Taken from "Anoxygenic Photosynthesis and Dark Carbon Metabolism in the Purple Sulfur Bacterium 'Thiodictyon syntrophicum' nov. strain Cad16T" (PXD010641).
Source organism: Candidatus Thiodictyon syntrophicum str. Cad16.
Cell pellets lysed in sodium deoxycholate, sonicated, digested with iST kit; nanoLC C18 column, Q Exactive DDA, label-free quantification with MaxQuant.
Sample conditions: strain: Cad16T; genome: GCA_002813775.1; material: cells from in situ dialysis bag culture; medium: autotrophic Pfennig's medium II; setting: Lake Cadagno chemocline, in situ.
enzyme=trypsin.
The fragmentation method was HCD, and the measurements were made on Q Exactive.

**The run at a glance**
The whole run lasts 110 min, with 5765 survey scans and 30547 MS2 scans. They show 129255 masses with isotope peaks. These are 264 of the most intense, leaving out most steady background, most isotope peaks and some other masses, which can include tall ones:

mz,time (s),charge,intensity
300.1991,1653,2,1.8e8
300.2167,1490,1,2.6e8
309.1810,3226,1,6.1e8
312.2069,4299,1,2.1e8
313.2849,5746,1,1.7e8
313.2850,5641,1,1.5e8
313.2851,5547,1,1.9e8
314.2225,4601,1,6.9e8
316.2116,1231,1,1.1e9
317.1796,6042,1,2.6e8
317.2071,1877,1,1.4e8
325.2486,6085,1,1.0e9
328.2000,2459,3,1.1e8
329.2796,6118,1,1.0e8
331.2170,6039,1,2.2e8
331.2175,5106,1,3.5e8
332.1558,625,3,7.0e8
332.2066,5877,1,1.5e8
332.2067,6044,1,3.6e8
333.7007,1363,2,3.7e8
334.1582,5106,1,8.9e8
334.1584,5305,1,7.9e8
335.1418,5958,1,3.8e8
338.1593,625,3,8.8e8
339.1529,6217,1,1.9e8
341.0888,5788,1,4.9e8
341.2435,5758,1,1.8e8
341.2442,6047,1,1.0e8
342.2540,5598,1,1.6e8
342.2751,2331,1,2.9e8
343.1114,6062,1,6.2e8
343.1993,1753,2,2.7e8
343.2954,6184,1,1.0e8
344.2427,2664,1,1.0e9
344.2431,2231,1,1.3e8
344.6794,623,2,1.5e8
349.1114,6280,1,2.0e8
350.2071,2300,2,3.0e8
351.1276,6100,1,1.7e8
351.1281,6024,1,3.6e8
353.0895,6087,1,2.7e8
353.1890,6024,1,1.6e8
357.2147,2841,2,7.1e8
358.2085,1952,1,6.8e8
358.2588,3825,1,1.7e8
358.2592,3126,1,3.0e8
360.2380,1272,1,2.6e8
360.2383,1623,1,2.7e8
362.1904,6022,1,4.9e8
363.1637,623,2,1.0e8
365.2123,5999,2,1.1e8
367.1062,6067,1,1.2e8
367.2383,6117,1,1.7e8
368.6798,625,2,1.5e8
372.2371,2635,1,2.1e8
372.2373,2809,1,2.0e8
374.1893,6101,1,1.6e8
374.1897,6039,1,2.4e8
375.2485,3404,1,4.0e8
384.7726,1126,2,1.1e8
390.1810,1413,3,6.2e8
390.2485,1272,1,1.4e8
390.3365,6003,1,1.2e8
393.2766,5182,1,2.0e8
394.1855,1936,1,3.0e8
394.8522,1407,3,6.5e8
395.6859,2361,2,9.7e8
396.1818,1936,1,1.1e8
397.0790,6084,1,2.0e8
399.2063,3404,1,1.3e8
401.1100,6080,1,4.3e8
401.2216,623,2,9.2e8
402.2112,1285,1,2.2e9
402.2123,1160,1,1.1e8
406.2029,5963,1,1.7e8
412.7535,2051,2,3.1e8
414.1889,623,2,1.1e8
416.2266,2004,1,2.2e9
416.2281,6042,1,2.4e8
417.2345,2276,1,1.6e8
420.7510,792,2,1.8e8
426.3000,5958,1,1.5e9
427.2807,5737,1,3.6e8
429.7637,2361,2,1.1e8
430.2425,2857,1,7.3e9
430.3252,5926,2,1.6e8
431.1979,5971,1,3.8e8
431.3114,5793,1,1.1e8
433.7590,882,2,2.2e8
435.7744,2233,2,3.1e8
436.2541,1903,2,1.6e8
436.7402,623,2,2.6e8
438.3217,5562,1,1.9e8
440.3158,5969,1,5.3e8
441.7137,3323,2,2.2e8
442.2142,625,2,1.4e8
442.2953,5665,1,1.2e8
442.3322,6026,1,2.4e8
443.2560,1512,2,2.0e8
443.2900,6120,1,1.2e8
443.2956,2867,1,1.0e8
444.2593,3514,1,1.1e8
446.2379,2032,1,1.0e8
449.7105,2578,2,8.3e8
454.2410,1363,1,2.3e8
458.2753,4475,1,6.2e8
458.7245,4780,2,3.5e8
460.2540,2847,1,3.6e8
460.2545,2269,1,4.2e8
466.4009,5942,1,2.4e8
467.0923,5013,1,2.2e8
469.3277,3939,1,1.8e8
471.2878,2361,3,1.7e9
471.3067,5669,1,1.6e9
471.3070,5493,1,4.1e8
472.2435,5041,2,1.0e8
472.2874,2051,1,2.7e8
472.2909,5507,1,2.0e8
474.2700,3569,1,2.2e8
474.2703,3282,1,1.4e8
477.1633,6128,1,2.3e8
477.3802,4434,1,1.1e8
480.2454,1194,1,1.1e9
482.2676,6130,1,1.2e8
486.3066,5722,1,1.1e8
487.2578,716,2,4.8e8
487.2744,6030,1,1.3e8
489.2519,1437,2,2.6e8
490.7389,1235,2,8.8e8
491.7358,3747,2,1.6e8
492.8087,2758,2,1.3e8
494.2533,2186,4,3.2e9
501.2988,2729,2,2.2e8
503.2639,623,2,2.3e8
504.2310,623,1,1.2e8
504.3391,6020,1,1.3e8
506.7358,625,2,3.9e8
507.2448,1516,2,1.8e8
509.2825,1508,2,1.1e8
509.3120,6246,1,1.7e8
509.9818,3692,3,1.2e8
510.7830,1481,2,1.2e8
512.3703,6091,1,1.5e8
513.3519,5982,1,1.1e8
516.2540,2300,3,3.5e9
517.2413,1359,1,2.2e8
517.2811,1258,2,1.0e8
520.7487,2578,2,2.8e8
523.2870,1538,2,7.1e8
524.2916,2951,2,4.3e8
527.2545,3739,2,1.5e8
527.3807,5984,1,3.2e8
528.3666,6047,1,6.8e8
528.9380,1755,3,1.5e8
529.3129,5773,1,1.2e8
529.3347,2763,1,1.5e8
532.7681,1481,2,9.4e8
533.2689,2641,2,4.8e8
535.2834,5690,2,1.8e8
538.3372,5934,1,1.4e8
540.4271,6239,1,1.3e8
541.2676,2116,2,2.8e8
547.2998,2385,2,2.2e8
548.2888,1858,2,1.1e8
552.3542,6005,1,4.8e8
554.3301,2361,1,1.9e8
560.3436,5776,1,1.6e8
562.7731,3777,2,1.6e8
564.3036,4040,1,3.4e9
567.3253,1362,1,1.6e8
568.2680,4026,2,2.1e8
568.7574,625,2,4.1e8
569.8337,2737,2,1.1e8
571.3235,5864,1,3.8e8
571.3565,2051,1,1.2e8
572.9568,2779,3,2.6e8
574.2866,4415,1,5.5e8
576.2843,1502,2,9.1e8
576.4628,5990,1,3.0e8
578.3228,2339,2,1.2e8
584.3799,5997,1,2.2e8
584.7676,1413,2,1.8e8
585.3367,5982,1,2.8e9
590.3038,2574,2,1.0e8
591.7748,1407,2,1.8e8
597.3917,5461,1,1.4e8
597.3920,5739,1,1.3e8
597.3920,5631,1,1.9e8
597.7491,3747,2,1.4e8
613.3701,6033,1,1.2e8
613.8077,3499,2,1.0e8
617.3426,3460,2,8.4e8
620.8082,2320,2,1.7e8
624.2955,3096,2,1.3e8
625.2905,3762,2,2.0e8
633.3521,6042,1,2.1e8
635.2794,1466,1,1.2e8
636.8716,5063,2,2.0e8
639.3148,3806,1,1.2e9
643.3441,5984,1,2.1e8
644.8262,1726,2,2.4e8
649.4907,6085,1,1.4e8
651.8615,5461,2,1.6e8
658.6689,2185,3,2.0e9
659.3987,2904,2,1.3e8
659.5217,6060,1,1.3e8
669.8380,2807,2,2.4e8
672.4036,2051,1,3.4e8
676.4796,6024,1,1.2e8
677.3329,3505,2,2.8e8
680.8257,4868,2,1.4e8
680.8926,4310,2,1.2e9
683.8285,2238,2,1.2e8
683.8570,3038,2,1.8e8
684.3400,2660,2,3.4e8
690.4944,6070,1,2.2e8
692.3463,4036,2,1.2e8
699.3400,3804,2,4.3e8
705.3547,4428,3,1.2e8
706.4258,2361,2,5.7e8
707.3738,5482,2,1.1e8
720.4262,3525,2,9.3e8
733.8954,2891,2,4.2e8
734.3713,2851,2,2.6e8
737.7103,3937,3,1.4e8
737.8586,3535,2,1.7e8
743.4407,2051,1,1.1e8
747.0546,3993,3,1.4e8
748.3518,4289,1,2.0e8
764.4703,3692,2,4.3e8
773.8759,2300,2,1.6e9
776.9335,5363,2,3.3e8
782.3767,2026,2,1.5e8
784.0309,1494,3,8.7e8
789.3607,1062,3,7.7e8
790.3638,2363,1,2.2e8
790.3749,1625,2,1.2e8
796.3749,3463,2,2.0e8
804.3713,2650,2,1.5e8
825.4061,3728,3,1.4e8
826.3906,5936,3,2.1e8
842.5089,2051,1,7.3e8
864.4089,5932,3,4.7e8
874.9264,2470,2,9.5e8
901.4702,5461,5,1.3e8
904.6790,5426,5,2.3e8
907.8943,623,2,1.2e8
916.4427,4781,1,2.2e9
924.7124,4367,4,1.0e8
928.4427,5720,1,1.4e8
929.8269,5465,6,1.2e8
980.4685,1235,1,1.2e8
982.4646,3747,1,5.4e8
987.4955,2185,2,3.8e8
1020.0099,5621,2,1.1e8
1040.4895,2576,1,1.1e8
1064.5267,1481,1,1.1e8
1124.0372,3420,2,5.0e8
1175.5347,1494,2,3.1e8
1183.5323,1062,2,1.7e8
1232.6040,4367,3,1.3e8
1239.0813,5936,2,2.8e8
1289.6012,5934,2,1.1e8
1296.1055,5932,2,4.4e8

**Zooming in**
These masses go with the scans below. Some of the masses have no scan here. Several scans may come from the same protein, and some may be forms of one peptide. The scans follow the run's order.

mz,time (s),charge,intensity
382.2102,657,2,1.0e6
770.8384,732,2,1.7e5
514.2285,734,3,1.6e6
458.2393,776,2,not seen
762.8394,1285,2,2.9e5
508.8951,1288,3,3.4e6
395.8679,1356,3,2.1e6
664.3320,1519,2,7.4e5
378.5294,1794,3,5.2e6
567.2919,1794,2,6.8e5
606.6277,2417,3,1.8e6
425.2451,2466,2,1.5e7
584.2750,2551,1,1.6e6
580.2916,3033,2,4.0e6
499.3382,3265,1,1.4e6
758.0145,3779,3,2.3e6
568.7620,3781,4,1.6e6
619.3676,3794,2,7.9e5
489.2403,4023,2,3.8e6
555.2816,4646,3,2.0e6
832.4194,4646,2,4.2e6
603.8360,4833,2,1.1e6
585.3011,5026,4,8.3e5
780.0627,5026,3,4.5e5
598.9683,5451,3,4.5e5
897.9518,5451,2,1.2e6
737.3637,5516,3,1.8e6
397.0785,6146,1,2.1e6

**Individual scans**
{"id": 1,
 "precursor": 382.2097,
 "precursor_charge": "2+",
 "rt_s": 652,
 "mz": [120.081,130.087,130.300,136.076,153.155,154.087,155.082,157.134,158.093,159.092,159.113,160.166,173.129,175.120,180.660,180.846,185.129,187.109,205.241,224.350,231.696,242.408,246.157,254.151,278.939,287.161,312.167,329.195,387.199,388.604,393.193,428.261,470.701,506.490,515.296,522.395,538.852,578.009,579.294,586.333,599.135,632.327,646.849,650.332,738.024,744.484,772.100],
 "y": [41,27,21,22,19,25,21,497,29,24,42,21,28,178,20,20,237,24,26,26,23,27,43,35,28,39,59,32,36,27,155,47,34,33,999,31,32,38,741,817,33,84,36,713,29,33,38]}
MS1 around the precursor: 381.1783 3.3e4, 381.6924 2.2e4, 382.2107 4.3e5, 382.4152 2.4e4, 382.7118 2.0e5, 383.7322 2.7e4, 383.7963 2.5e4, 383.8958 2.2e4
Leading candidate: IASVM[Oxidation]AR [0.99]
From: Phosphoenolpyruvate carboxykinase [GTP] (pckG, A0A2K8UD43, Candidatus Thiodictyon)
Marked peaks: 515.296 y5-CH4SO; 586.333 y6-CH4SO; 579.294 y5; 650.332 y6; 157.134 a2; 185.129 b2; 175.120 y1; 393.193 y3; 632.327 y6-H2O; 428.261 y4-CH4SO; 246.157 y2; 159.113 SV-CO internal; 254.151 b3-H2O; 329.195 y3-CH4SO; 158.093 y1-NH3; 187.109 SV internal

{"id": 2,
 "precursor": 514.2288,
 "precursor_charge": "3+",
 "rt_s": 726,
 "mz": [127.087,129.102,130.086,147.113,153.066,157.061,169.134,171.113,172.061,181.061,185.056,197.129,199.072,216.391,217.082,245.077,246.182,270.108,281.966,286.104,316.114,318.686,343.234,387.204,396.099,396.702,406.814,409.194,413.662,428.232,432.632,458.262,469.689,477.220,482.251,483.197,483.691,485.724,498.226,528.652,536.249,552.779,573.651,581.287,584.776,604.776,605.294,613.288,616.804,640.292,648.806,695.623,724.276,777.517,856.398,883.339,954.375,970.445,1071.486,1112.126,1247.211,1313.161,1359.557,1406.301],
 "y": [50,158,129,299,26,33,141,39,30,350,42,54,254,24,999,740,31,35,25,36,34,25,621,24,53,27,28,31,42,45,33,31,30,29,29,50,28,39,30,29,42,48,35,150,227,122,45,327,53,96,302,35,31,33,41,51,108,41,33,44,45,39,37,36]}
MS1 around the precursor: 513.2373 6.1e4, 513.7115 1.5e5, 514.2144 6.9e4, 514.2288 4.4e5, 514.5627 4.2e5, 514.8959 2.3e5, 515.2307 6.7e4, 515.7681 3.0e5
Leading candidate: DEAGPTNNHM[Oxidation]DPVK [0.99]
From: Phosphoenolpyruvate carboxykinase [GTP] (pckG, A0A2K8UD43, Candidatus Thiodictyon)
Marked peaks: 217.082 a2; 245.077 b2; 343.234 y3; 613.288 y11^2; 648.806 y12^2; 147.113 y1; 584.776 y10^2; 129.102 y1-H2O; 581.287 y11-CH4SO^2; 169.134 PV-CO internal; 130.086 y1-NH3; 604.776 y11-NH3^2; 640.292 y12-NH3^2; 197.129 PV internal; 616.804 y12-CH4SO^2; 552.779 y10-CH4SO^2; 605.294 y5; 536.249 y9^2; 856.398 y7; 970.445 y8; 485.724 y8^2; 316.114 b3; 1071.486 y9; 458.262 y4; 246.182 y2; 409.194 y11^3

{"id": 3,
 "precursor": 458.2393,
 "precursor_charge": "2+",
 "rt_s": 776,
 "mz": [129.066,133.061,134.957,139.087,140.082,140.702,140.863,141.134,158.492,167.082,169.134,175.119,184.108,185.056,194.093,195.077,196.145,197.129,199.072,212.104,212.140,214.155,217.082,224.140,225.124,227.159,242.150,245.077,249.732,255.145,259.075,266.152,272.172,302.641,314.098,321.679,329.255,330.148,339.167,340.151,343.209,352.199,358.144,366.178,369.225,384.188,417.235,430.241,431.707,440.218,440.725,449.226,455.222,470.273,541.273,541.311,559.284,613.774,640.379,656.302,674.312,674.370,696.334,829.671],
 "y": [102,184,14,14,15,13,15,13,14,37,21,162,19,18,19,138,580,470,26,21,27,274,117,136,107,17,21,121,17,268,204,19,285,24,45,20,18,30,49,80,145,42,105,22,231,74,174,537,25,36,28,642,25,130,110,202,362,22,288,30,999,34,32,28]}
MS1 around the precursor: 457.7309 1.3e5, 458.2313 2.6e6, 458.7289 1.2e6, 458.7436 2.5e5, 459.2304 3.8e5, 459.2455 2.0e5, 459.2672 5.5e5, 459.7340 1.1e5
Leading candidate: QM[Oxidation]VATPPR [0.99]
From: Phosphoenolpyruvate carboxykinase [GTP] (pckG, A0A2K8UD43, Candidatus Thiodictyon)
Marked peaks: 640.379 y6; 272.172 y2; 255.145 y2-NH3; 369.225 y3; 259.075 b2-NH3; 541.311 y5; 175.119 y1; 470.273 y4; 358.144 b3-NH3; 352.199 y3-NH3; 212.104 b2-CH4SO
Looks chimeric with: QIDESAPR/2 at m/z 458.23, with 242.150 b2; 343.209 y3; 430.241 y4; 559.284 y5; 674.312 y6

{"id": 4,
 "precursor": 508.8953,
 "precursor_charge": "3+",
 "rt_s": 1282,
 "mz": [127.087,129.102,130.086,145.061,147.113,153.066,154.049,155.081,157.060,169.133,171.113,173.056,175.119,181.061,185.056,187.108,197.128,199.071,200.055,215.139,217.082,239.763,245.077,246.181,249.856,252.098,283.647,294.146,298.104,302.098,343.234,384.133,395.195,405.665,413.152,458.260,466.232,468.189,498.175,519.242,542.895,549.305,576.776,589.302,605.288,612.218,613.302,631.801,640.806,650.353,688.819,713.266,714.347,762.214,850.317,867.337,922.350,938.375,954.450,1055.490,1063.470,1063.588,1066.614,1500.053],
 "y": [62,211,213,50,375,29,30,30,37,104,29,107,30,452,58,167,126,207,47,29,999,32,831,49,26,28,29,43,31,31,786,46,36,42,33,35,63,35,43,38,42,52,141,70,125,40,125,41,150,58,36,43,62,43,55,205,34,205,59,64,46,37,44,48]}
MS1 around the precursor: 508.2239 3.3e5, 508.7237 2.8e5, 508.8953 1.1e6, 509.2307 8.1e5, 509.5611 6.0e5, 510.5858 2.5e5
Against scan 2, the neutral mass is about 16.00 Da lighter. The peaks in common include that scan's b2, y1, y2, y3 and y4. Moved by the same mass, divided by the ion's charge: that scan's y5 to 589.302, y8 to 954.450, y9 to 1055.490, y10^2 to 576.776, y11^2 to 605.288.
Leading candidate: DEAGPTNNHMDPVK [0.99]
From: Phosphoenolpyruvate carboxykinase [GTP] (pckG, A0A2K8UD43, Candidatus Thiodictyon)
Marked peaks: 217.082 a2; 245.077 b2; 343.234 y3; 147.113 y1; 130.086 y1-NH3; 129.102 y1-H2O; 640.806 y12^2; 576.776 y10^2; 197.128 PV internal; 605.288 y11^2; 169.133 PV-CO internal; 589.302 y5; 1055.490 y9; 127.087 GP-CO internal; 954.450 y8; 246.181 y2; 384.133 HMD internal; 498.175 NHMD internal; 631.801 y12-H2O^2; 519.242 y9-H2O^2; 458.260 y4; 298.104 b3-H2O; 155.081 GP internal

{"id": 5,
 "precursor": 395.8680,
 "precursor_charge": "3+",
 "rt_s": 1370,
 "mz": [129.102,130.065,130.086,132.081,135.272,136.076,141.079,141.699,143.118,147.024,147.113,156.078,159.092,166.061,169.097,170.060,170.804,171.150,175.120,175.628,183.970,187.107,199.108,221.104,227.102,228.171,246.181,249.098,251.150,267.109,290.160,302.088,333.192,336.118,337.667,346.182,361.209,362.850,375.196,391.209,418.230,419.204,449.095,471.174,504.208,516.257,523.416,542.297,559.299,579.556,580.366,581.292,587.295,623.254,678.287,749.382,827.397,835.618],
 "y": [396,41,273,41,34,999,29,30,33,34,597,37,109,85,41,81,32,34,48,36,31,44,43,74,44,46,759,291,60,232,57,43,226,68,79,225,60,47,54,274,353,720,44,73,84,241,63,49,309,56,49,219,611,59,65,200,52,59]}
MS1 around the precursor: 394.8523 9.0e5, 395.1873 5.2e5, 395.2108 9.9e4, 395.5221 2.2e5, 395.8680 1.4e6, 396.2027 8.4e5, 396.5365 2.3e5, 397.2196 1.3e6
Leading candidate: EGIHPAYGDVK [0.99]
From: Large ribosomal subunit protein bL31 (rpmE, A0A2K8U6T7, Candidatus Thiodictyon)
Marked peaks: 136.076 immonium Y; 246.181 y2; 419.204 b4-H2O; 587.295 b6-H2O; 147.113 y1; 129.102 y1-H2O; 418.230 y4; 130.086 y1-NH3; 516.257 b5-H2O; 581.292 y5; 749.382 y7; 504.208 PAYGD internal; 336.118 YGD internal; 251.150 IH internal; 361.209 y3; 375.196 y7^2; 228.171 y2-H2O; 169.097 PA internal

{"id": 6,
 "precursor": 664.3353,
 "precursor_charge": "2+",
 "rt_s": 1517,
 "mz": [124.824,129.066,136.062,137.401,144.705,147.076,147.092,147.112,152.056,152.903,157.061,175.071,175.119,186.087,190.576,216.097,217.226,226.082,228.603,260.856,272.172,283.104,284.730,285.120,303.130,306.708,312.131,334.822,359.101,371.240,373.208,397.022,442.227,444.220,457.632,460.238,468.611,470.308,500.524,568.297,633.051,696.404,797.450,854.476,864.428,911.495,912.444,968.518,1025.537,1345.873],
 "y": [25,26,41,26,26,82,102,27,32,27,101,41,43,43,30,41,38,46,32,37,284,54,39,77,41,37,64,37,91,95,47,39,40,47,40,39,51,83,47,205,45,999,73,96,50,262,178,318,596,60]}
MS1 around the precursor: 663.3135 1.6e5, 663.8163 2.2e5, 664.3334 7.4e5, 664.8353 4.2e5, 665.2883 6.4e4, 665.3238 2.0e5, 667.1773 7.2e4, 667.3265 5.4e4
Leading candidate: SSQGGGGTPEVVPR [0.99]
From: Uncharacterized protein (THSYN_17860, A0A2K8UAM6, Candidatus Thiodictyon)
Marked peaks: 696.404 y6; 1025.537 y11; 968.518 y10; 272.172 y2; 911.495 y9; 568.297 y12-H2O^2; 157.061 b2-H2O; 854.476 y8; 371.240 y3; 470.308 y4; 147.076 a2; 285.120 b3-H2O; 797.450 y7; 186.087 QG internal; 175.119 y1; 175.071 b2; 303.130 b3; 216.097 SQ internal

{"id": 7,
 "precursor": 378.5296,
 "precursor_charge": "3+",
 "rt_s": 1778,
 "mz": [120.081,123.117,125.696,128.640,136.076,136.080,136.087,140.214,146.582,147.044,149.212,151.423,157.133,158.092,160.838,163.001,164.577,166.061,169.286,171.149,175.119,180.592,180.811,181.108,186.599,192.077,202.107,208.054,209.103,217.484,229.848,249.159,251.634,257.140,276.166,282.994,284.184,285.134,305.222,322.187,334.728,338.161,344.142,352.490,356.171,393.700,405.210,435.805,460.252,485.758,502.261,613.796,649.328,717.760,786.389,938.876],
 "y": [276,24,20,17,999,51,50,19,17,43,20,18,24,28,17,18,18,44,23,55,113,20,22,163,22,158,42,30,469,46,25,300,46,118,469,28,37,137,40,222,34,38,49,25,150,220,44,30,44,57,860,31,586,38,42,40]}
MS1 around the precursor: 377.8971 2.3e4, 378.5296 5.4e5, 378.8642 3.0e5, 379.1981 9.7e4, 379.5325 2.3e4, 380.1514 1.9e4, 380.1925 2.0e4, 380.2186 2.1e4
Leading candidate: YIAHFPETR [0.99]
From: Phosphoenolpyruvate carboxykinase [GTP] (pckG, A0A2K8UD43, Candidatus Thiodictyon)
Marked peaks: 136.076 immonium Y; 502.261 y4; 649.328 y5; 209.103 AH internal; 276.166 y2; 249.159 a2; 120.081 immonium F; 322.187 IAH internal; 393.700 y6^2; 181.108 AH-CO internal; 356.171 AHF internal; 285.134 HF internal; 257.140 HF-CO internal; 175.119 y1; 485.758 y8^2; 251.634 y4^2; 405.210 y3; 786.389 y6; 158.092 y1-NH3

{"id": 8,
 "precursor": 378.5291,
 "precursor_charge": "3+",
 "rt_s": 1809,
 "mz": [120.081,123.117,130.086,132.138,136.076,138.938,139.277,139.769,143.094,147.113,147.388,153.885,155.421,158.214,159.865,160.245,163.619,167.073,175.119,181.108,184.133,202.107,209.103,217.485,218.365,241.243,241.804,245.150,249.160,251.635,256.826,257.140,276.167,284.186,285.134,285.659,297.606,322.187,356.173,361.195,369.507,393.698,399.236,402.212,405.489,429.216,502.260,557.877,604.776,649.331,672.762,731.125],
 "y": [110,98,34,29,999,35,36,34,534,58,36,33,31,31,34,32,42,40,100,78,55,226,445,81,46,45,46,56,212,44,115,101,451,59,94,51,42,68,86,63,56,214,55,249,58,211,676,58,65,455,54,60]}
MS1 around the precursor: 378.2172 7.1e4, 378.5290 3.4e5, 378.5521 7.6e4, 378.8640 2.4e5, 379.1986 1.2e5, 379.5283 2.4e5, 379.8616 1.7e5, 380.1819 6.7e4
The same precursor as scan 7. Recurring here: scan 7's y1, y2, y4, y4^2, y5 and y6^2.
Leading candidate: YIAHFPETR [0.99]
From: Phosphoenolpyruvate carboxykinase [GTP] (pckG, A0A2K8UD43, Candidatus Thiodictyon)
Marked peaks: 136.076 immonium Y; 502.260 y4; 649.331 y5; 276.167 y2; 209.103 AH internal; 393.698 y6^2; 249.160 a2; 429.216 y7^2; 120.081 immonium F; 257.140 HF-CO internal; 175.119 y1; 285.134 HF internal; 356.173 AHF internal; 181.108 AH-CO internal; 322.187 IAH internal; 251.635 y4^2

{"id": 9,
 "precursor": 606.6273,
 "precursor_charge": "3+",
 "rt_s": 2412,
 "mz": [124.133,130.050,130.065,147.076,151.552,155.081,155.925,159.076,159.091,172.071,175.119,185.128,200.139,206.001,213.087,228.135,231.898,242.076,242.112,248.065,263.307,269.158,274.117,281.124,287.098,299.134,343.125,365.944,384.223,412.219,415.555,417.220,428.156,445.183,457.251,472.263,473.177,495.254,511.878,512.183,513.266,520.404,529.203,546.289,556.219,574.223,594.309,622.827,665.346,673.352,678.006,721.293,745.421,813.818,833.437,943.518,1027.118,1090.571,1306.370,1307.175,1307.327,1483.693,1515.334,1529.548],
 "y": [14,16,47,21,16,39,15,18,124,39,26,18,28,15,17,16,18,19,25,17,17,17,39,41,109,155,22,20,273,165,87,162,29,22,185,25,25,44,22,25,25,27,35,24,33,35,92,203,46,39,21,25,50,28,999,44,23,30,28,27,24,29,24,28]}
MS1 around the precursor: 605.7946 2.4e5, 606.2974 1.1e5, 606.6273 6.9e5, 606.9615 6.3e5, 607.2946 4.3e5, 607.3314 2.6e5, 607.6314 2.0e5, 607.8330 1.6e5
Leading candidate: GNDWTPGSGIPAAHPNAR [0.99]
From: Phosphoenolpyruvate carboxykinase [GTP] (pckG, A0A2K8UD43, Candidatus Thiodictyon)
Marked peaks: 833.437 y8; 622.827 y13^2; 457.251 y4; 412.219 PGSGI internal; 417.220 y8^2; 299.134 PGSG internal; 159.091 immonium W; 287.098 b3; 594.309 y5; 665.346 y6; 172.071 b2; 673.352 y14^2; 155.081 PG internal; 574.223 b5; 556.219 b5-H2O; 1090.571 y11; 175.119 y1; 242.112 PGS internal; 473.177 b4; 445.183 a4

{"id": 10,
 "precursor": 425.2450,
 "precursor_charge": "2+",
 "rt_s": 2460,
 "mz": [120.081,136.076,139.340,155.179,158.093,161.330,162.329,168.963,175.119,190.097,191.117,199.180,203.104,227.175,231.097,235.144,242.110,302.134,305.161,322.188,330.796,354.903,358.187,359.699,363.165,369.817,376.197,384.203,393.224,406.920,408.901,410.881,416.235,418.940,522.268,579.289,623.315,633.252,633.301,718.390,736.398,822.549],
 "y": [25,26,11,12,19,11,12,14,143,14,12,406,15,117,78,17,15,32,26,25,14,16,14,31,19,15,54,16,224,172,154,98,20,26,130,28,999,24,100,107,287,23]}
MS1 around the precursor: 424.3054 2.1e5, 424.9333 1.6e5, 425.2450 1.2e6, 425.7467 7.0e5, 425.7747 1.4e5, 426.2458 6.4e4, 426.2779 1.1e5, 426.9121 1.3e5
Leading candidate: ILTEAFR [0.99]
From: Phosphoenolpyruvate carboxykinase [GTP] (pckG, A0A2K8UD43, Candidatus Thiodictyon)
Marked peaks: 623.315 y5; 199.180 a2; 736.398 y6; 393.224 y3; 175.119 y1; 522.268 y4; 227.175 b2; 718.390 y6-H2O; 231.097 TE internal; 376.197 y3-NH3; 302.134 TEA internal; 359.699 y6-H2O^2; 305.161 y2-NH3; 120.081 immonium F; 322.188 y2; 416.235 p-H2O^2; 158.093 y1-NH3; 203.104 TE-CO internal

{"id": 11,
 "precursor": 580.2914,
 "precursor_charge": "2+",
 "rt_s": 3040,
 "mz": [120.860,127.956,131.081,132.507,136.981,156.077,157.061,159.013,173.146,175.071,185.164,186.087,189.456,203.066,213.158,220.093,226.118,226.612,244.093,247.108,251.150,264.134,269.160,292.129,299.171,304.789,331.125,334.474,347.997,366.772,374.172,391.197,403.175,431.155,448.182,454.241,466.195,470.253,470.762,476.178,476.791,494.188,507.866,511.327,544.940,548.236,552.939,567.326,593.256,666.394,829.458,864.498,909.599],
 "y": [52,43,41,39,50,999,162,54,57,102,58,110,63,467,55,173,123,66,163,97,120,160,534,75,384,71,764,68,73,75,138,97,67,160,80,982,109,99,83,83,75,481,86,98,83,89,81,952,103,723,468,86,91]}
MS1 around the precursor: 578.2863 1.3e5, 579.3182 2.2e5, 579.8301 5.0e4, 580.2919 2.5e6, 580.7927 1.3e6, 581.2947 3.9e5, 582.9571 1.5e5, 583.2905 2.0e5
Leading candidate: unidentified

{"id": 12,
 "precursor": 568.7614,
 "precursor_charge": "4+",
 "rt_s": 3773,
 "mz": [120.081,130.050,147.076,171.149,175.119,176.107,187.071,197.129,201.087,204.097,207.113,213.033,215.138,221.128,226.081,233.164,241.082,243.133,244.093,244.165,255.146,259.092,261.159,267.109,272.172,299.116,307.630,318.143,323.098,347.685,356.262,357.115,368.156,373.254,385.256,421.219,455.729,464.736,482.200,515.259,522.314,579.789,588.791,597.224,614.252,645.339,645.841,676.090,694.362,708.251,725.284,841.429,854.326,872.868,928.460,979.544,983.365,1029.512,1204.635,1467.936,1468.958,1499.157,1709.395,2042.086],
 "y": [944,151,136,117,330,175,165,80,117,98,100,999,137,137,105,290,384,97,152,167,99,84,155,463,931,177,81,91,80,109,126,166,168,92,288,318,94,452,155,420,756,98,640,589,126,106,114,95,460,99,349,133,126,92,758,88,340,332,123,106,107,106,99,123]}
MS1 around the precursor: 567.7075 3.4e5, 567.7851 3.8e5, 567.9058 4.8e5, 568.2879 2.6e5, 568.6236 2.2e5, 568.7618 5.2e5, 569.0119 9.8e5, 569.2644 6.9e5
Leading candidate: HETNDQEELFTSFGDHLPR [0.99]
From: Phosphoenolpyruvate carboxykinase [GTP] (pckG, A0A2K8UD43, Candidatus Thiodictyon)
Marked peaks: 120.081 immonium F; 272.172 y2; 928.460 y8; 522.314 y4; 588.791 y10^2; 597.224 b5; 267.109 b2; 694.362 y6; 464.736 y8^2; 515.259 y9^2; 241.082 EE-H2O internal; 725.284 b6; 983.365 b8; 1029.512 y9; 175.119 y1; 421.219 y7^2; 233.164 LF-CO internal; 385.256 y3; 299.116 b5^2; 368.156 b3; 482.200 b4; 261.159 LF internal; 244.093 DQ internal; 215.138 EL-CO internal; 841.429 y7; 854.326 b7; 645.841 y11^2 M+1; 347.685 y6^2; 645.339 y11^2; 708.251 b6-NH3; 255.146 y2-NH3; 579.789 y10-H2O^2; 243.133 EL internal; 455.729 y8-H2O^2; 259.092 EE internal

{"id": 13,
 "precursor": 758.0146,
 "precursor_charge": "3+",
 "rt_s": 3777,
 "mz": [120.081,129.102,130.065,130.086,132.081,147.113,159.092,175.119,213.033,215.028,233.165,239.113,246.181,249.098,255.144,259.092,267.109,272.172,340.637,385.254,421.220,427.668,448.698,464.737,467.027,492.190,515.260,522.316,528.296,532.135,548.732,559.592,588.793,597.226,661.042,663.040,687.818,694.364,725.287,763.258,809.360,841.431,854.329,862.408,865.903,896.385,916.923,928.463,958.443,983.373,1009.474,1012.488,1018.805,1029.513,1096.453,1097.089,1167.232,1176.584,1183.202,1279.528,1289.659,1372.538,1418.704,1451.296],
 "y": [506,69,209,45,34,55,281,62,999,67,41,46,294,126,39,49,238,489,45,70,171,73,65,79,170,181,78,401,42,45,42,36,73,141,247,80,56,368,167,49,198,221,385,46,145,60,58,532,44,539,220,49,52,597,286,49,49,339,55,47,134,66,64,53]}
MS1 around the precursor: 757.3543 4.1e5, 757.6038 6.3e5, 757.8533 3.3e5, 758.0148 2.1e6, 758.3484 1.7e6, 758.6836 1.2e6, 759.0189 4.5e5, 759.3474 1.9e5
The same neutral mass as scan 12, at another charge and at about the same time. The peaks in common include that scan's y6, y7, y7^2, y8, y8^2, y9, y9^2 and y10^2.
Leading candidate: HETNDQEELFTSFGDHLPR [0.99]
From: Phosphoenolpyruvate carboxykinase [GTP] (pckG, A0A2K8UD43, Candidatus Thiodictyon)
Marked peaks: 1029.513 y9; 983.373 b8; 928.463 y8; 120.081 immonium F; 272.172 y2; 522.316 y4; 854.329 b7; 694.364 y6; 1176.584 y10; 1096.453 b9; 267.109 b2; 841.431 y7; 492.190 b8^2; 421.220 y7^2; 725.287 b6; 597.226 b5; 1289.659 y11; 249.098 b2-H2O; 464.737 y8^2; 515.260 y9^2; 427.668 b7^2; 588.793 y10^2; 385.254 y3; 1418.704 y12; 175.119 y1; 1012.488 y9-NH3; 259.092 EE internal; 239.113 a2; 548.732 b9^2; 255.144 y2-NH3

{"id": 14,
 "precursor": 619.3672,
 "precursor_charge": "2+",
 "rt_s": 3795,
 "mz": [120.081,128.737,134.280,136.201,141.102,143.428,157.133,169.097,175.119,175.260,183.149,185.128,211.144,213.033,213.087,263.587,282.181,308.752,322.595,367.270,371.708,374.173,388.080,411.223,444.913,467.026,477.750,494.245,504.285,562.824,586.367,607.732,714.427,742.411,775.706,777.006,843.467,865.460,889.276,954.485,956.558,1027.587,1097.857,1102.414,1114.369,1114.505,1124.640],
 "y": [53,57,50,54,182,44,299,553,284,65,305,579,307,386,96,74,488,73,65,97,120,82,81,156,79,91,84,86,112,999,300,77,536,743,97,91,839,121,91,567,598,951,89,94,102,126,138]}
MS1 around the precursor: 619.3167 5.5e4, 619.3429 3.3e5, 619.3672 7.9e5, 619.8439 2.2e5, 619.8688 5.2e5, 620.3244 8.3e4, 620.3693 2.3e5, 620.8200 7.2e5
Leading candidate: LPALEQNILAR [0.99]
From: CopG family transcriptional regulator (THSYN_17730, A0A2K8UAJ0, Candidatus Thiodictyon)
Marked peaks: 562.824 y10^2; 1027.587 y9; 843.467 y7; 956.558 y8; 185.128 AL internal; 169.097 PA internal; 714.427 y6; 282.181 b3; 211.144 b2; 183.149 a2; 586.367 y5; 157.133 AL-CO internal; 175.119 y1; 141.102 PA-CO internal; 411.223 PALE internal; 1124.640 y10

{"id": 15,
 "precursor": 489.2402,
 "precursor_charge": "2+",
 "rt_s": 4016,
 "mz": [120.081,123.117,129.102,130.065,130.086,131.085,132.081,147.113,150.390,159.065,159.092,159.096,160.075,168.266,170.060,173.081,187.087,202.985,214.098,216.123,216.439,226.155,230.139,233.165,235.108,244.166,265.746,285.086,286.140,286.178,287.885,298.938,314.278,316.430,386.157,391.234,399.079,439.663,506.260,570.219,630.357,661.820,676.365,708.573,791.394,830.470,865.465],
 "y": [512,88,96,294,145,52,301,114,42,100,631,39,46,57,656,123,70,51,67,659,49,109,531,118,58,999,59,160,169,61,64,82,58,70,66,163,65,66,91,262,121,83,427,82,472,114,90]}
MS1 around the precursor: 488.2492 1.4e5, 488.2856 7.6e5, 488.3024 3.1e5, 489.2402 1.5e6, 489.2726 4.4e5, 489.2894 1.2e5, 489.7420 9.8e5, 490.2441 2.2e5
Leading candidate: WDGLDFPK [0.99]
From: Phosphoenolpyruvate carboxykinase [GTP] (pckG, A0A2K8UD43, Candidatus Thiodictyon)
Marked peaks: 244.166 y2; 159.092 immonium W; 120.081 immonium F; 791.394 y7; 676.365 y6; 286.140 DGL internal; 391.234 y3; 130.086 y1-NH3; 147.113 y1; 226.155 y2-H2O; 129.102 y1-H2O; 506.260 y4

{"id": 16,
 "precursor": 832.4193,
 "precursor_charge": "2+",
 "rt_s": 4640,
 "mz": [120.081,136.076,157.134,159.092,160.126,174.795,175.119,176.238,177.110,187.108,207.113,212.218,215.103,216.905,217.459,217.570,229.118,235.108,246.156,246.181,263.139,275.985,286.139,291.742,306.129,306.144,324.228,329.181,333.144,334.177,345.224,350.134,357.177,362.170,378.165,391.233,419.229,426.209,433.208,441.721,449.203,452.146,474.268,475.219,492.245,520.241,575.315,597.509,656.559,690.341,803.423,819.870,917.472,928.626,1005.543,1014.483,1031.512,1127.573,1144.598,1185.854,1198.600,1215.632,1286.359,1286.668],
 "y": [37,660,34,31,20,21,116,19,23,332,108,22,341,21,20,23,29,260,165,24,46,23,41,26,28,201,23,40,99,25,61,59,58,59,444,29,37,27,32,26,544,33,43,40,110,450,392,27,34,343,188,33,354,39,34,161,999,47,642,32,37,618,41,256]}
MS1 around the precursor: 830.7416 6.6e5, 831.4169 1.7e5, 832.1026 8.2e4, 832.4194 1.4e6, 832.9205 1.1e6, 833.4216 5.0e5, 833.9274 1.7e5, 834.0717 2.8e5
Leading candidate: DVYAAINNIDTEVAR [0.99]
From: Phosphoenolpyruvate carboxykinase [GTP] (pckG, A0A2K8UD43, Candidatus Thiodictyon)
Marked peaks: 1031.512 y9; 136.076 immonium Y; 1144.598 y10; 1215.632 y11; 449.203 b4; 520.241 b5; 378.165 b3; 575.315 y5; 917.472 y8; 690.341 y6; 215.103 b2; 187.108 a2; 235.108 YA internal; 1286.668 y12; 306.144 YAA internal; 803.423 y7; 246.156 y2; 1014.483 y9-NH3; 175.119 y1; 492.245 a5; 207.113 YA-CO internal; 345.224 y3; 1127.573 y10-NH3; 263.139 VY internal; 474.268 y4; 1198.600 y11-NH3; 419.229 YAAI internal; 229.118 ID internal; 334.177 VYA internal

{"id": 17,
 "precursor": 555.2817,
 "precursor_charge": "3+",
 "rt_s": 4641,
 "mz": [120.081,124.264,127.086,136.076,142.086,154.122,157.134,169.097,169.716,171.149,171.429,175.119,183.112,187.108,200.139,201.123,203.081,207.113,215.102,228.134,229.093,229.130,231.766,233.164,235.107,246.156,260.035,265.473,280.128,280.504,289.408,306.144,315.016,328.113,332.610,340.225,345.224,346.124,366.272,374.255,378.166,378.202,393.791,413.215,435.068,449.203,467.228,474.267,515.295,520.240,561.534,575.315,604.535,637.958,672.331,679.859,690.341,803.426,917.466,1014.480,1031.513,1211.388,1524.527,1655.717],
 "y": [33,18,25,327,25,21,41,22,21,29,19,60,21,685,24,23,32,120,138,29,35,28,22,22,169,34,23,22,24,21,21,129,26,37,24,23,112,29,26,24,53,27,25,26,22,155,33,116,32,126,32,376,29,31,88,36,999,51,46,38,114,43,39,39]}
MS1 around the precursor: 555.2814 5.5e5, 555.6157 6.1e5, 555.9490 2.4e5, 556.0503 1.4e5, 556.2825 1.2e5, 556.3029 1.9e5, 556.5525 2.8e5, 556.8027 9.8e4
The same neutral mass as scan 16, at another charge and at about the same time. Recurring here: scan 16's y2, y3, y4, y5, y6, y7, y8 and y9.
Leading candidate: DVYAAINNIDTEVAR [0.99]
From: Phosphoenolpyruvate carboxykinase [GTP] (pckG, A0A2K8UD43, Candidatus Thiodictyon)
Marked peaks: 690.341 y6; 187.108 a2; 575.315 y5; 136.076 immonium Y; 235.107 YA internal; 449.203 b4; 215.102 b2; 306.144 YAA internal; 520.240 b5; 207.113 YA-CO internal; 474.267 y4; 1031.513 y9; 345.224 y3; 672.331 y6-H2O; 175.119 y1; 378.166 b3; 803.426 y7; 917.466 y8; 1014.480 y9-NH3; 328.113 DTE-H2O internal; 229.093 NN internal; 246.156 y2; 346.124 DTE internal; 228.134 IN internal; 229.130 y2-NH3; 413.215 AINN internal; 200.139 IN-CO internal

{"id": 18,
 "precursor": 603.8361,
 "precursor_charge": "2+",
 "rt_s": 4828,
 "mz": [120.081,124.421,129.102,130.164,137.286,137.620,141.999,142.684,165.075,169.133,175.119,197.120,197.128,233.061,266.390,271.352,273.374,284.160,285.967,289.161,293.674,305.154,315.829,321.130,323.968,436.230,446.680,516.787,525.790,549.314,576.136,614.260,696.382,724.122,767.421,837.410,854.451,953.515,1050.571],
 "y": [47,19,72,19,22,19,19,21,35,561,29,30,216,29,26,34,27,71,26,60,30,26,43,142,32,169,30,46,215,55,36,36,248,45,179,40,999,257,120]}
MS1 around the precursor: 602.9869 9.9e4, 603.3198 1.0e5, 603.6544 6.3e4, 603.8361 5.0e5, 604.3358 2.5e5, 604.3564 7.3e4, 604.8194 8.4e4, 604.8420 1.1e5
Leading candidate: GVPVSAFLFGGR [0.99]
From: Phosphoenolpyruvate carboxykinase [GTP] (pckG, A0A2K8UD43, Candidatus Thiodictyon)
Marked peaks: 854.451 y8; 169.133 VP-CO internal; 953.515 y9; 696.382 y6; 197.128 VP internal; 525.790 y10^2; 767.421 y7; 436.230 y4; 1050.571 y10; 129.102 a2; 284.160 PVS internal; 289.161 y3; 549.314 y5; 120.081 immonium F; 516.787 y10-H2O^2; 175.119 y1

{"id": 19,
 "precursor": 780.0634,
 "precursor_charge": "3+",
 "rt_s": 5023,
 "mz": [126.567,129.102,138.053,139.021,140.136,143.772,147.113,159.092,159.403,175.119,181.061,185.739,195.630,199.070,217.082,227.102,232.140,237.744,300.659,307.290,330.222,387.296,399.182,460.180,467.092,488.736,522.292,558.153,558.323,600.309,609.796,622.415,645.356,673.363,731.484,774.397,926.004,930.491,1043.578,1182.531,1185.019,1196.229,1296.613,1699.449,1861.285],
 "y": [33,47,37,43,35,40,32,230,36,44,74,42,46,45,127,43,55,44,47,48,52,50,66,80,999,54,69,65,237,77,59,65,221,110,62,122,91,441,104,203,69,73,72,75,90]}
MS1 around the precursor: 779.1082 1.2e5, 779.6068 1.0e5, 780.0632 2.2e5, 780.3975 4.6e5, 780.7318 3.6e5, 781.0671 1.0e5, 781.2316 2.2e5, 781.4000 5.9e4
Leading candidate: DEGWLAEHMLILGVESPEGKK [0.90]
From: Phosphoenolpyruvate carboxykinase [GTP] (pckG, A0A2K8UD43, Candidatus Thiodictyon)
Marked peaks: 930.491 y9; 558.323 y5; 159.092 immonium W; 645.356 y6; 1182.531 b10; 217.082 a2; 774.397 y7; 1043.578 y10; 926.004 y17^2; 522.292 y10^2; 129.102 y1-H2O; 147.113 y1

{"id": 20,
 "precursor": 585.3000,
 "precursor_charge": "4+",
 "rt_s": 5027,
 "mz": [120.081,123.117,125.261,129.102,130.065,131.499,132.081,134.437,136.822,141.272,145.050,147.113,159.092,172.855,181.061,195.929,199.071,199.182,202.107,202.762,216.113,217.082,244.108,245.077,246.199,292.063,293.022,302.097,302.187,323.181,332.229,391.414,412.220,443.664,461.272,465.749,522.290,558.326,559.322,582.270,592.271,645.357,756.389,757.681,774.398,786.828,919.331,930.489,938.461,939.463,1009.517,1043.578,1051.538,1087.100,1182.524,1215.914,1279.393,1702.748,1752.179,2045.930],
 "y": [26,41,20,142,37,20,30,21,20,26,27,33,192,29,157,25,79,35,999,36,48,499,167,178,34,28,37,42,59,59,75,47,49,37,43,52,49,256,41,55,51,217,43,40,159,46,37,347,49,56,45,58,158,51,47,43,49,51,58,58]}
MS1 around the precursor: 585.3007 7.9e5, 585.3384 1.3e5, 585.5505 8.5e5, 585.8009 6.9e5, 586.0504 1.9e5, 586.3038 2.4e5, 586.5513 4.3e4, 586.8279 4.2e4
The same neutral mass as scan 19, at another charge and at about the same time. The peaks in common include that scan's b10, y1, y5, y6, y7, y9, y10 and y10^2.
Leading candidate: DEGWLAEHMLILGVESPEGKK [0.99]
From: Phosphoenolpyruvate carboxykinase [GTP] (pckG, A0A2K8UD43, Candidatus Thiodictyon)
Marked peaks: 217.082 a2; 930.489 y9; 558.326 y5; 645.357 y6; 159.092 immonium W; 245.077 b2; 244.108 GW internal; 774.398 y7; 129.102 y1-H2O; 332.229 y3; 323.181 y6^2; 1043.578 y10; 939.463 b17^2; 465.749 y9^2; 522.290 y10^2; 412.220 PEGK internal; 216.113 GW-CO internal; 1182.524 b10; 461.272 y4; 756.389 y7-H2O; 302.097 b3; 147.113 y1

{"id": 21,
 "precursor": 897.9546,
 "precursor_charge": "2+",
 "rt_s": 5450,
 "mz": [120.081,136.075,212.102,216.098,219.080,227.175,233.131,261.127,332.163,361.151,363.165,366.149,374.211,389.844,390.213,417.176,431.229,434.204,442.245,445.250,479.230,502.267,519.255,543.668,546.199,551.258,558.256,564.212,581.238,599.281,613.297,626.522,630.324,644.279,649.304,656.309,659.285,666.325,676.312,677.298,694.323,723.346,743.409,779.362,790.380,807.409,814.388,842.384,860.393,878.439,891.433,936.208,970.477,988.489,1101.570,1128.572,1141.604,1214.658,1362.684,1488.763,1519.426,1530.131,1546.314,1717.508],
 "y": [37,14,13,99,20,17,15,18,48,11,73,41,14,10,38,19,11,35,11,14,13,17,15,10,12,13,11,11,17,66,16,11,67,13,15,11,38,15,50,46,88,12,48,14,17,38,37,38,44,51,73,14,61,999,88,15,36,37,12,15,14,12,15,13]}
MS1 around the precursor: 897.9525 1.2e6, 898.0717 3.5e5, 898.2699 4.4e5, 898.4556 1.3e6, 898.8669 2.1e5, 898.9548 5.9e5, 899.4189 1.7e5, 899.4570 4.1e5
Leading candidate: TNFAM[Oxidation]LIPPAGFEGWK [0.90]
From: Phosphoenolpyruvate carboxykinase [GTP] (pckG, A0A2K8UD43, Candidatus Thiodictyon)
Marked peaks: 988.489 y9; 216.098 b2; 1101.570 y10; 694.323 b6; 363.165 b3; 891.433 y8; 630.324 b6-CH4SO; 599.281 PPAGFE internal; 970.477 y9-H2O; 676.312 b6-H2O; 743.409 b7-CH4SO; 332.163 AM[Oxidation]L internal; 677.298 b6-NH3; 366.149 FAM[Oxidation] internal; 390.213 y3; 807.409 b7; 1214.658 y11; 120.081 immonium F; 434.204 b4; 219.080 AM[Oxidation] internal; 417.176 b4-NH3; 261.127 M[Oxidation]L internal; 581.238 b5; 790.380 b7-NH3; 227.175 LI internal; 649.304 y5-NH3; 233.131 M[Oxidation]L-CO internal; 666.325 y5; 519.255 y4; 445.250 AM[Oxidation]LI internal; 374.211 M[Oxidation]LI internal; 479.230 FAM[Oxidation]L internal; 723.346 y6; 564.212 b5-NH3

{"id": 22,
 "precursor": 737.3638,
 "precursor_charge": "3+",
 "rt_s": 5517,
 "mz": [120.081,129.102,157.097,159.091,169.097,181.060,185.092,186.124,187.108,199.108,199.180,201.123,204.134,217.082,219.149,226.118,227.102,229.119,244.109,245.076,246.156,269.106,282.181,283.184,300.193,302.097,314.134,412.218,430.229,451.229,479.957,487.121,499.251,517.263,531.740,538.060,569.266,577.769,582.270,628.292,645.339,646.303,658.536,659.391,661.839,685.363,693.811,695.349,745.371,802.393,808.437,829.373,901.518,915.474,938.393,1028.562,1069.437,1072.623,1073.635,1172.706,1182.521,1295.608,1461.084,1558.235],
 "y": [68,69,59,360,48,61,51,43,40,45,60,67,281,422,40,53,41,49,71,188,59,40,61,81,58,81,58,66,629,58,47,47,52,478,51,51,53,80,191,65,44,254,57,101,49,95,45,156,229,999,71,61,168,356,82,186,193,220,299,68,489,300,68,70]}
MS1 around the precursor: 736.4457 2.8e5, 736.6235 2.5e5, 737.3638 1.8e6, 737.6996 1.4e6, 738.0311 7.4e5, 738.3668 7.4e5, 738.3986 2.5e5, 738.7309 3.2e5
Against scan 19, this peptide measures about 128.10 Da lighter. The peaks in common include that scan's b10. Moved by the same mass: scan 19's y5 to 430.229 (y4 here), y6 to 517.263 (y5 here), y7 to 646.303 (y6 here), y9 to 802.393 (y8 here), y10 to 915.474 (y9 here).
Leading candidate: DEGWLAEHMLILGVESPEGK [0.99]
From: Phosphoenolpyruvate carboxykinase [GTP] (pckG, A0A2K8UD43, Candidatus Thiodictyon)
Marked peaks: 802.393 y8; 430.229 y4; 1182.521 b10; 517.263 y5; 217.082 a2; 159.091 immonium W; 915.474 y9; 1295.608 b11; 204.134 y2; 646.303 y6; 745.371 y7; 1069.437 b9; 245.076 b2; 1028.562 y10; 938.393 b8; 302.097 b3; 244.109 GW internal; 129.102 y1-H2O; 201.123 VE-CO internal; 412.218 y4-H2O; 628.292 y6-H2O; 157.097 GV internal; 314.134 ESP internal; 451.229 LAEH internal; 499.251 y5-H2O; 185.092 SP internal; 229.119 VE internal; 199.108 PE-CO internal; 186.124 y2-H2O; 227.102 PE internal; 269.106 HM internal; 187.108 y2-NH3

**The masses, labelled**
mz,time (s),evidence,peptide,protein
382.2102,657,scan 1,IASVM[Oxidation]AR,pckG
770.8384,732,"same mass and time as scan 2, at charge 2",DEAGPTNNHM[Oxidation]DPVK,pckG
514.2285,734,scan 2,DEAGPTNNHM[Oxidation]DPVK,pckG
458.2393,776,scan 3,QM[Oxidation]VATPPR,pckG
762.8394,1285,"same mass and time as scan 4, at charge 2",DEAGPTNNHMDPVK,pckG
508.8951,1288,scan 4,DEAGPTNNHMDPVK,pckG
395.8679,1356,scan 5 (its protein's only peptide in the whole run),EGIHPAYGDVK,rpmE (rests on one peptide)
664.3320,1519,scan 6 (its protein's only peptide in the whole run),SSQGGGGTPEVVPR,Uncharacterized protein (A0A2K8UAM6) (rests on one peptide)
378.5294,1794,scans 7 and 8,YIAHFPETR,pckG
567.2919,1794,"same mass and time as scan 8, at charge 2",YIAHFPETR,pckG
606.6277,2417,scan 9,GNDWTPGSGIPAAHPNAR,pckG
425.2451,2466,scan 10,ILTEAFR,pckG
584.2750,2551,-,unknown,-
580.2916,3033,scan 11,unknown,-
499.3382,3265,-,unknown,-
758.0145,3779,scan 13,HETNDQEELFTSFGDHLPR,pckG
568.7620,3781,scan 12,HETNDQEELFTSFGDHLPR,pckG
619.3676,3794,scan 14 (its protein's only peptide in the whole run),LPALEQNILAR,CopG family transcriptional regulator (A0A2K8UAJ0) (rests on one peptide)
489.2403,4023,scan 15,WDGLDFPK,pckG
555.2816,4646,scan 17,DVYAAINNIDTEVAR,pckG
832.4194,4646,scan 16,DVYAAINNIDTEVAR,pckG
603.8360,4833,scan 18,GVPVSAFLFGGR,pckG
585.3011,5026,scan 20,DEGWLAEHMLILGVESPEGKK,pckG
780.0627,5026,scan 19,DEGWLAEHMLILGVESPEGKK,pckG
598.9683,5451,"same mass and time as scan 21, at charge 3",TNFAM[Oxidation]LIPPAGFEGWK,pckG
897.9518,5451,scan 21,TNFAM[Oxidation]LIPPAGFEGWK,pckG
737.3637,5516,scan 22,DEGWLAEHMLILGVESPEGK,pckG
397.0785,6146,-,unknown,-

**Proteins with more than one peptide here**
- Scans 1, 2, 3, 4, 7, 8, 9, 10, 12, 13, 15, 16, 17, 18, 19, 20, 21 and 22: 13 peptides of Phosphoenolpyruvate carboxykinase [GTP] (pckG, A0A2K8UD43, Candidatus Thiodictyon). These scans cover residues 91-104, 108-114, 203-211, 235-262, 276-291, 374-391, 411-422, 488-495 and 551-592 of its 621 residues.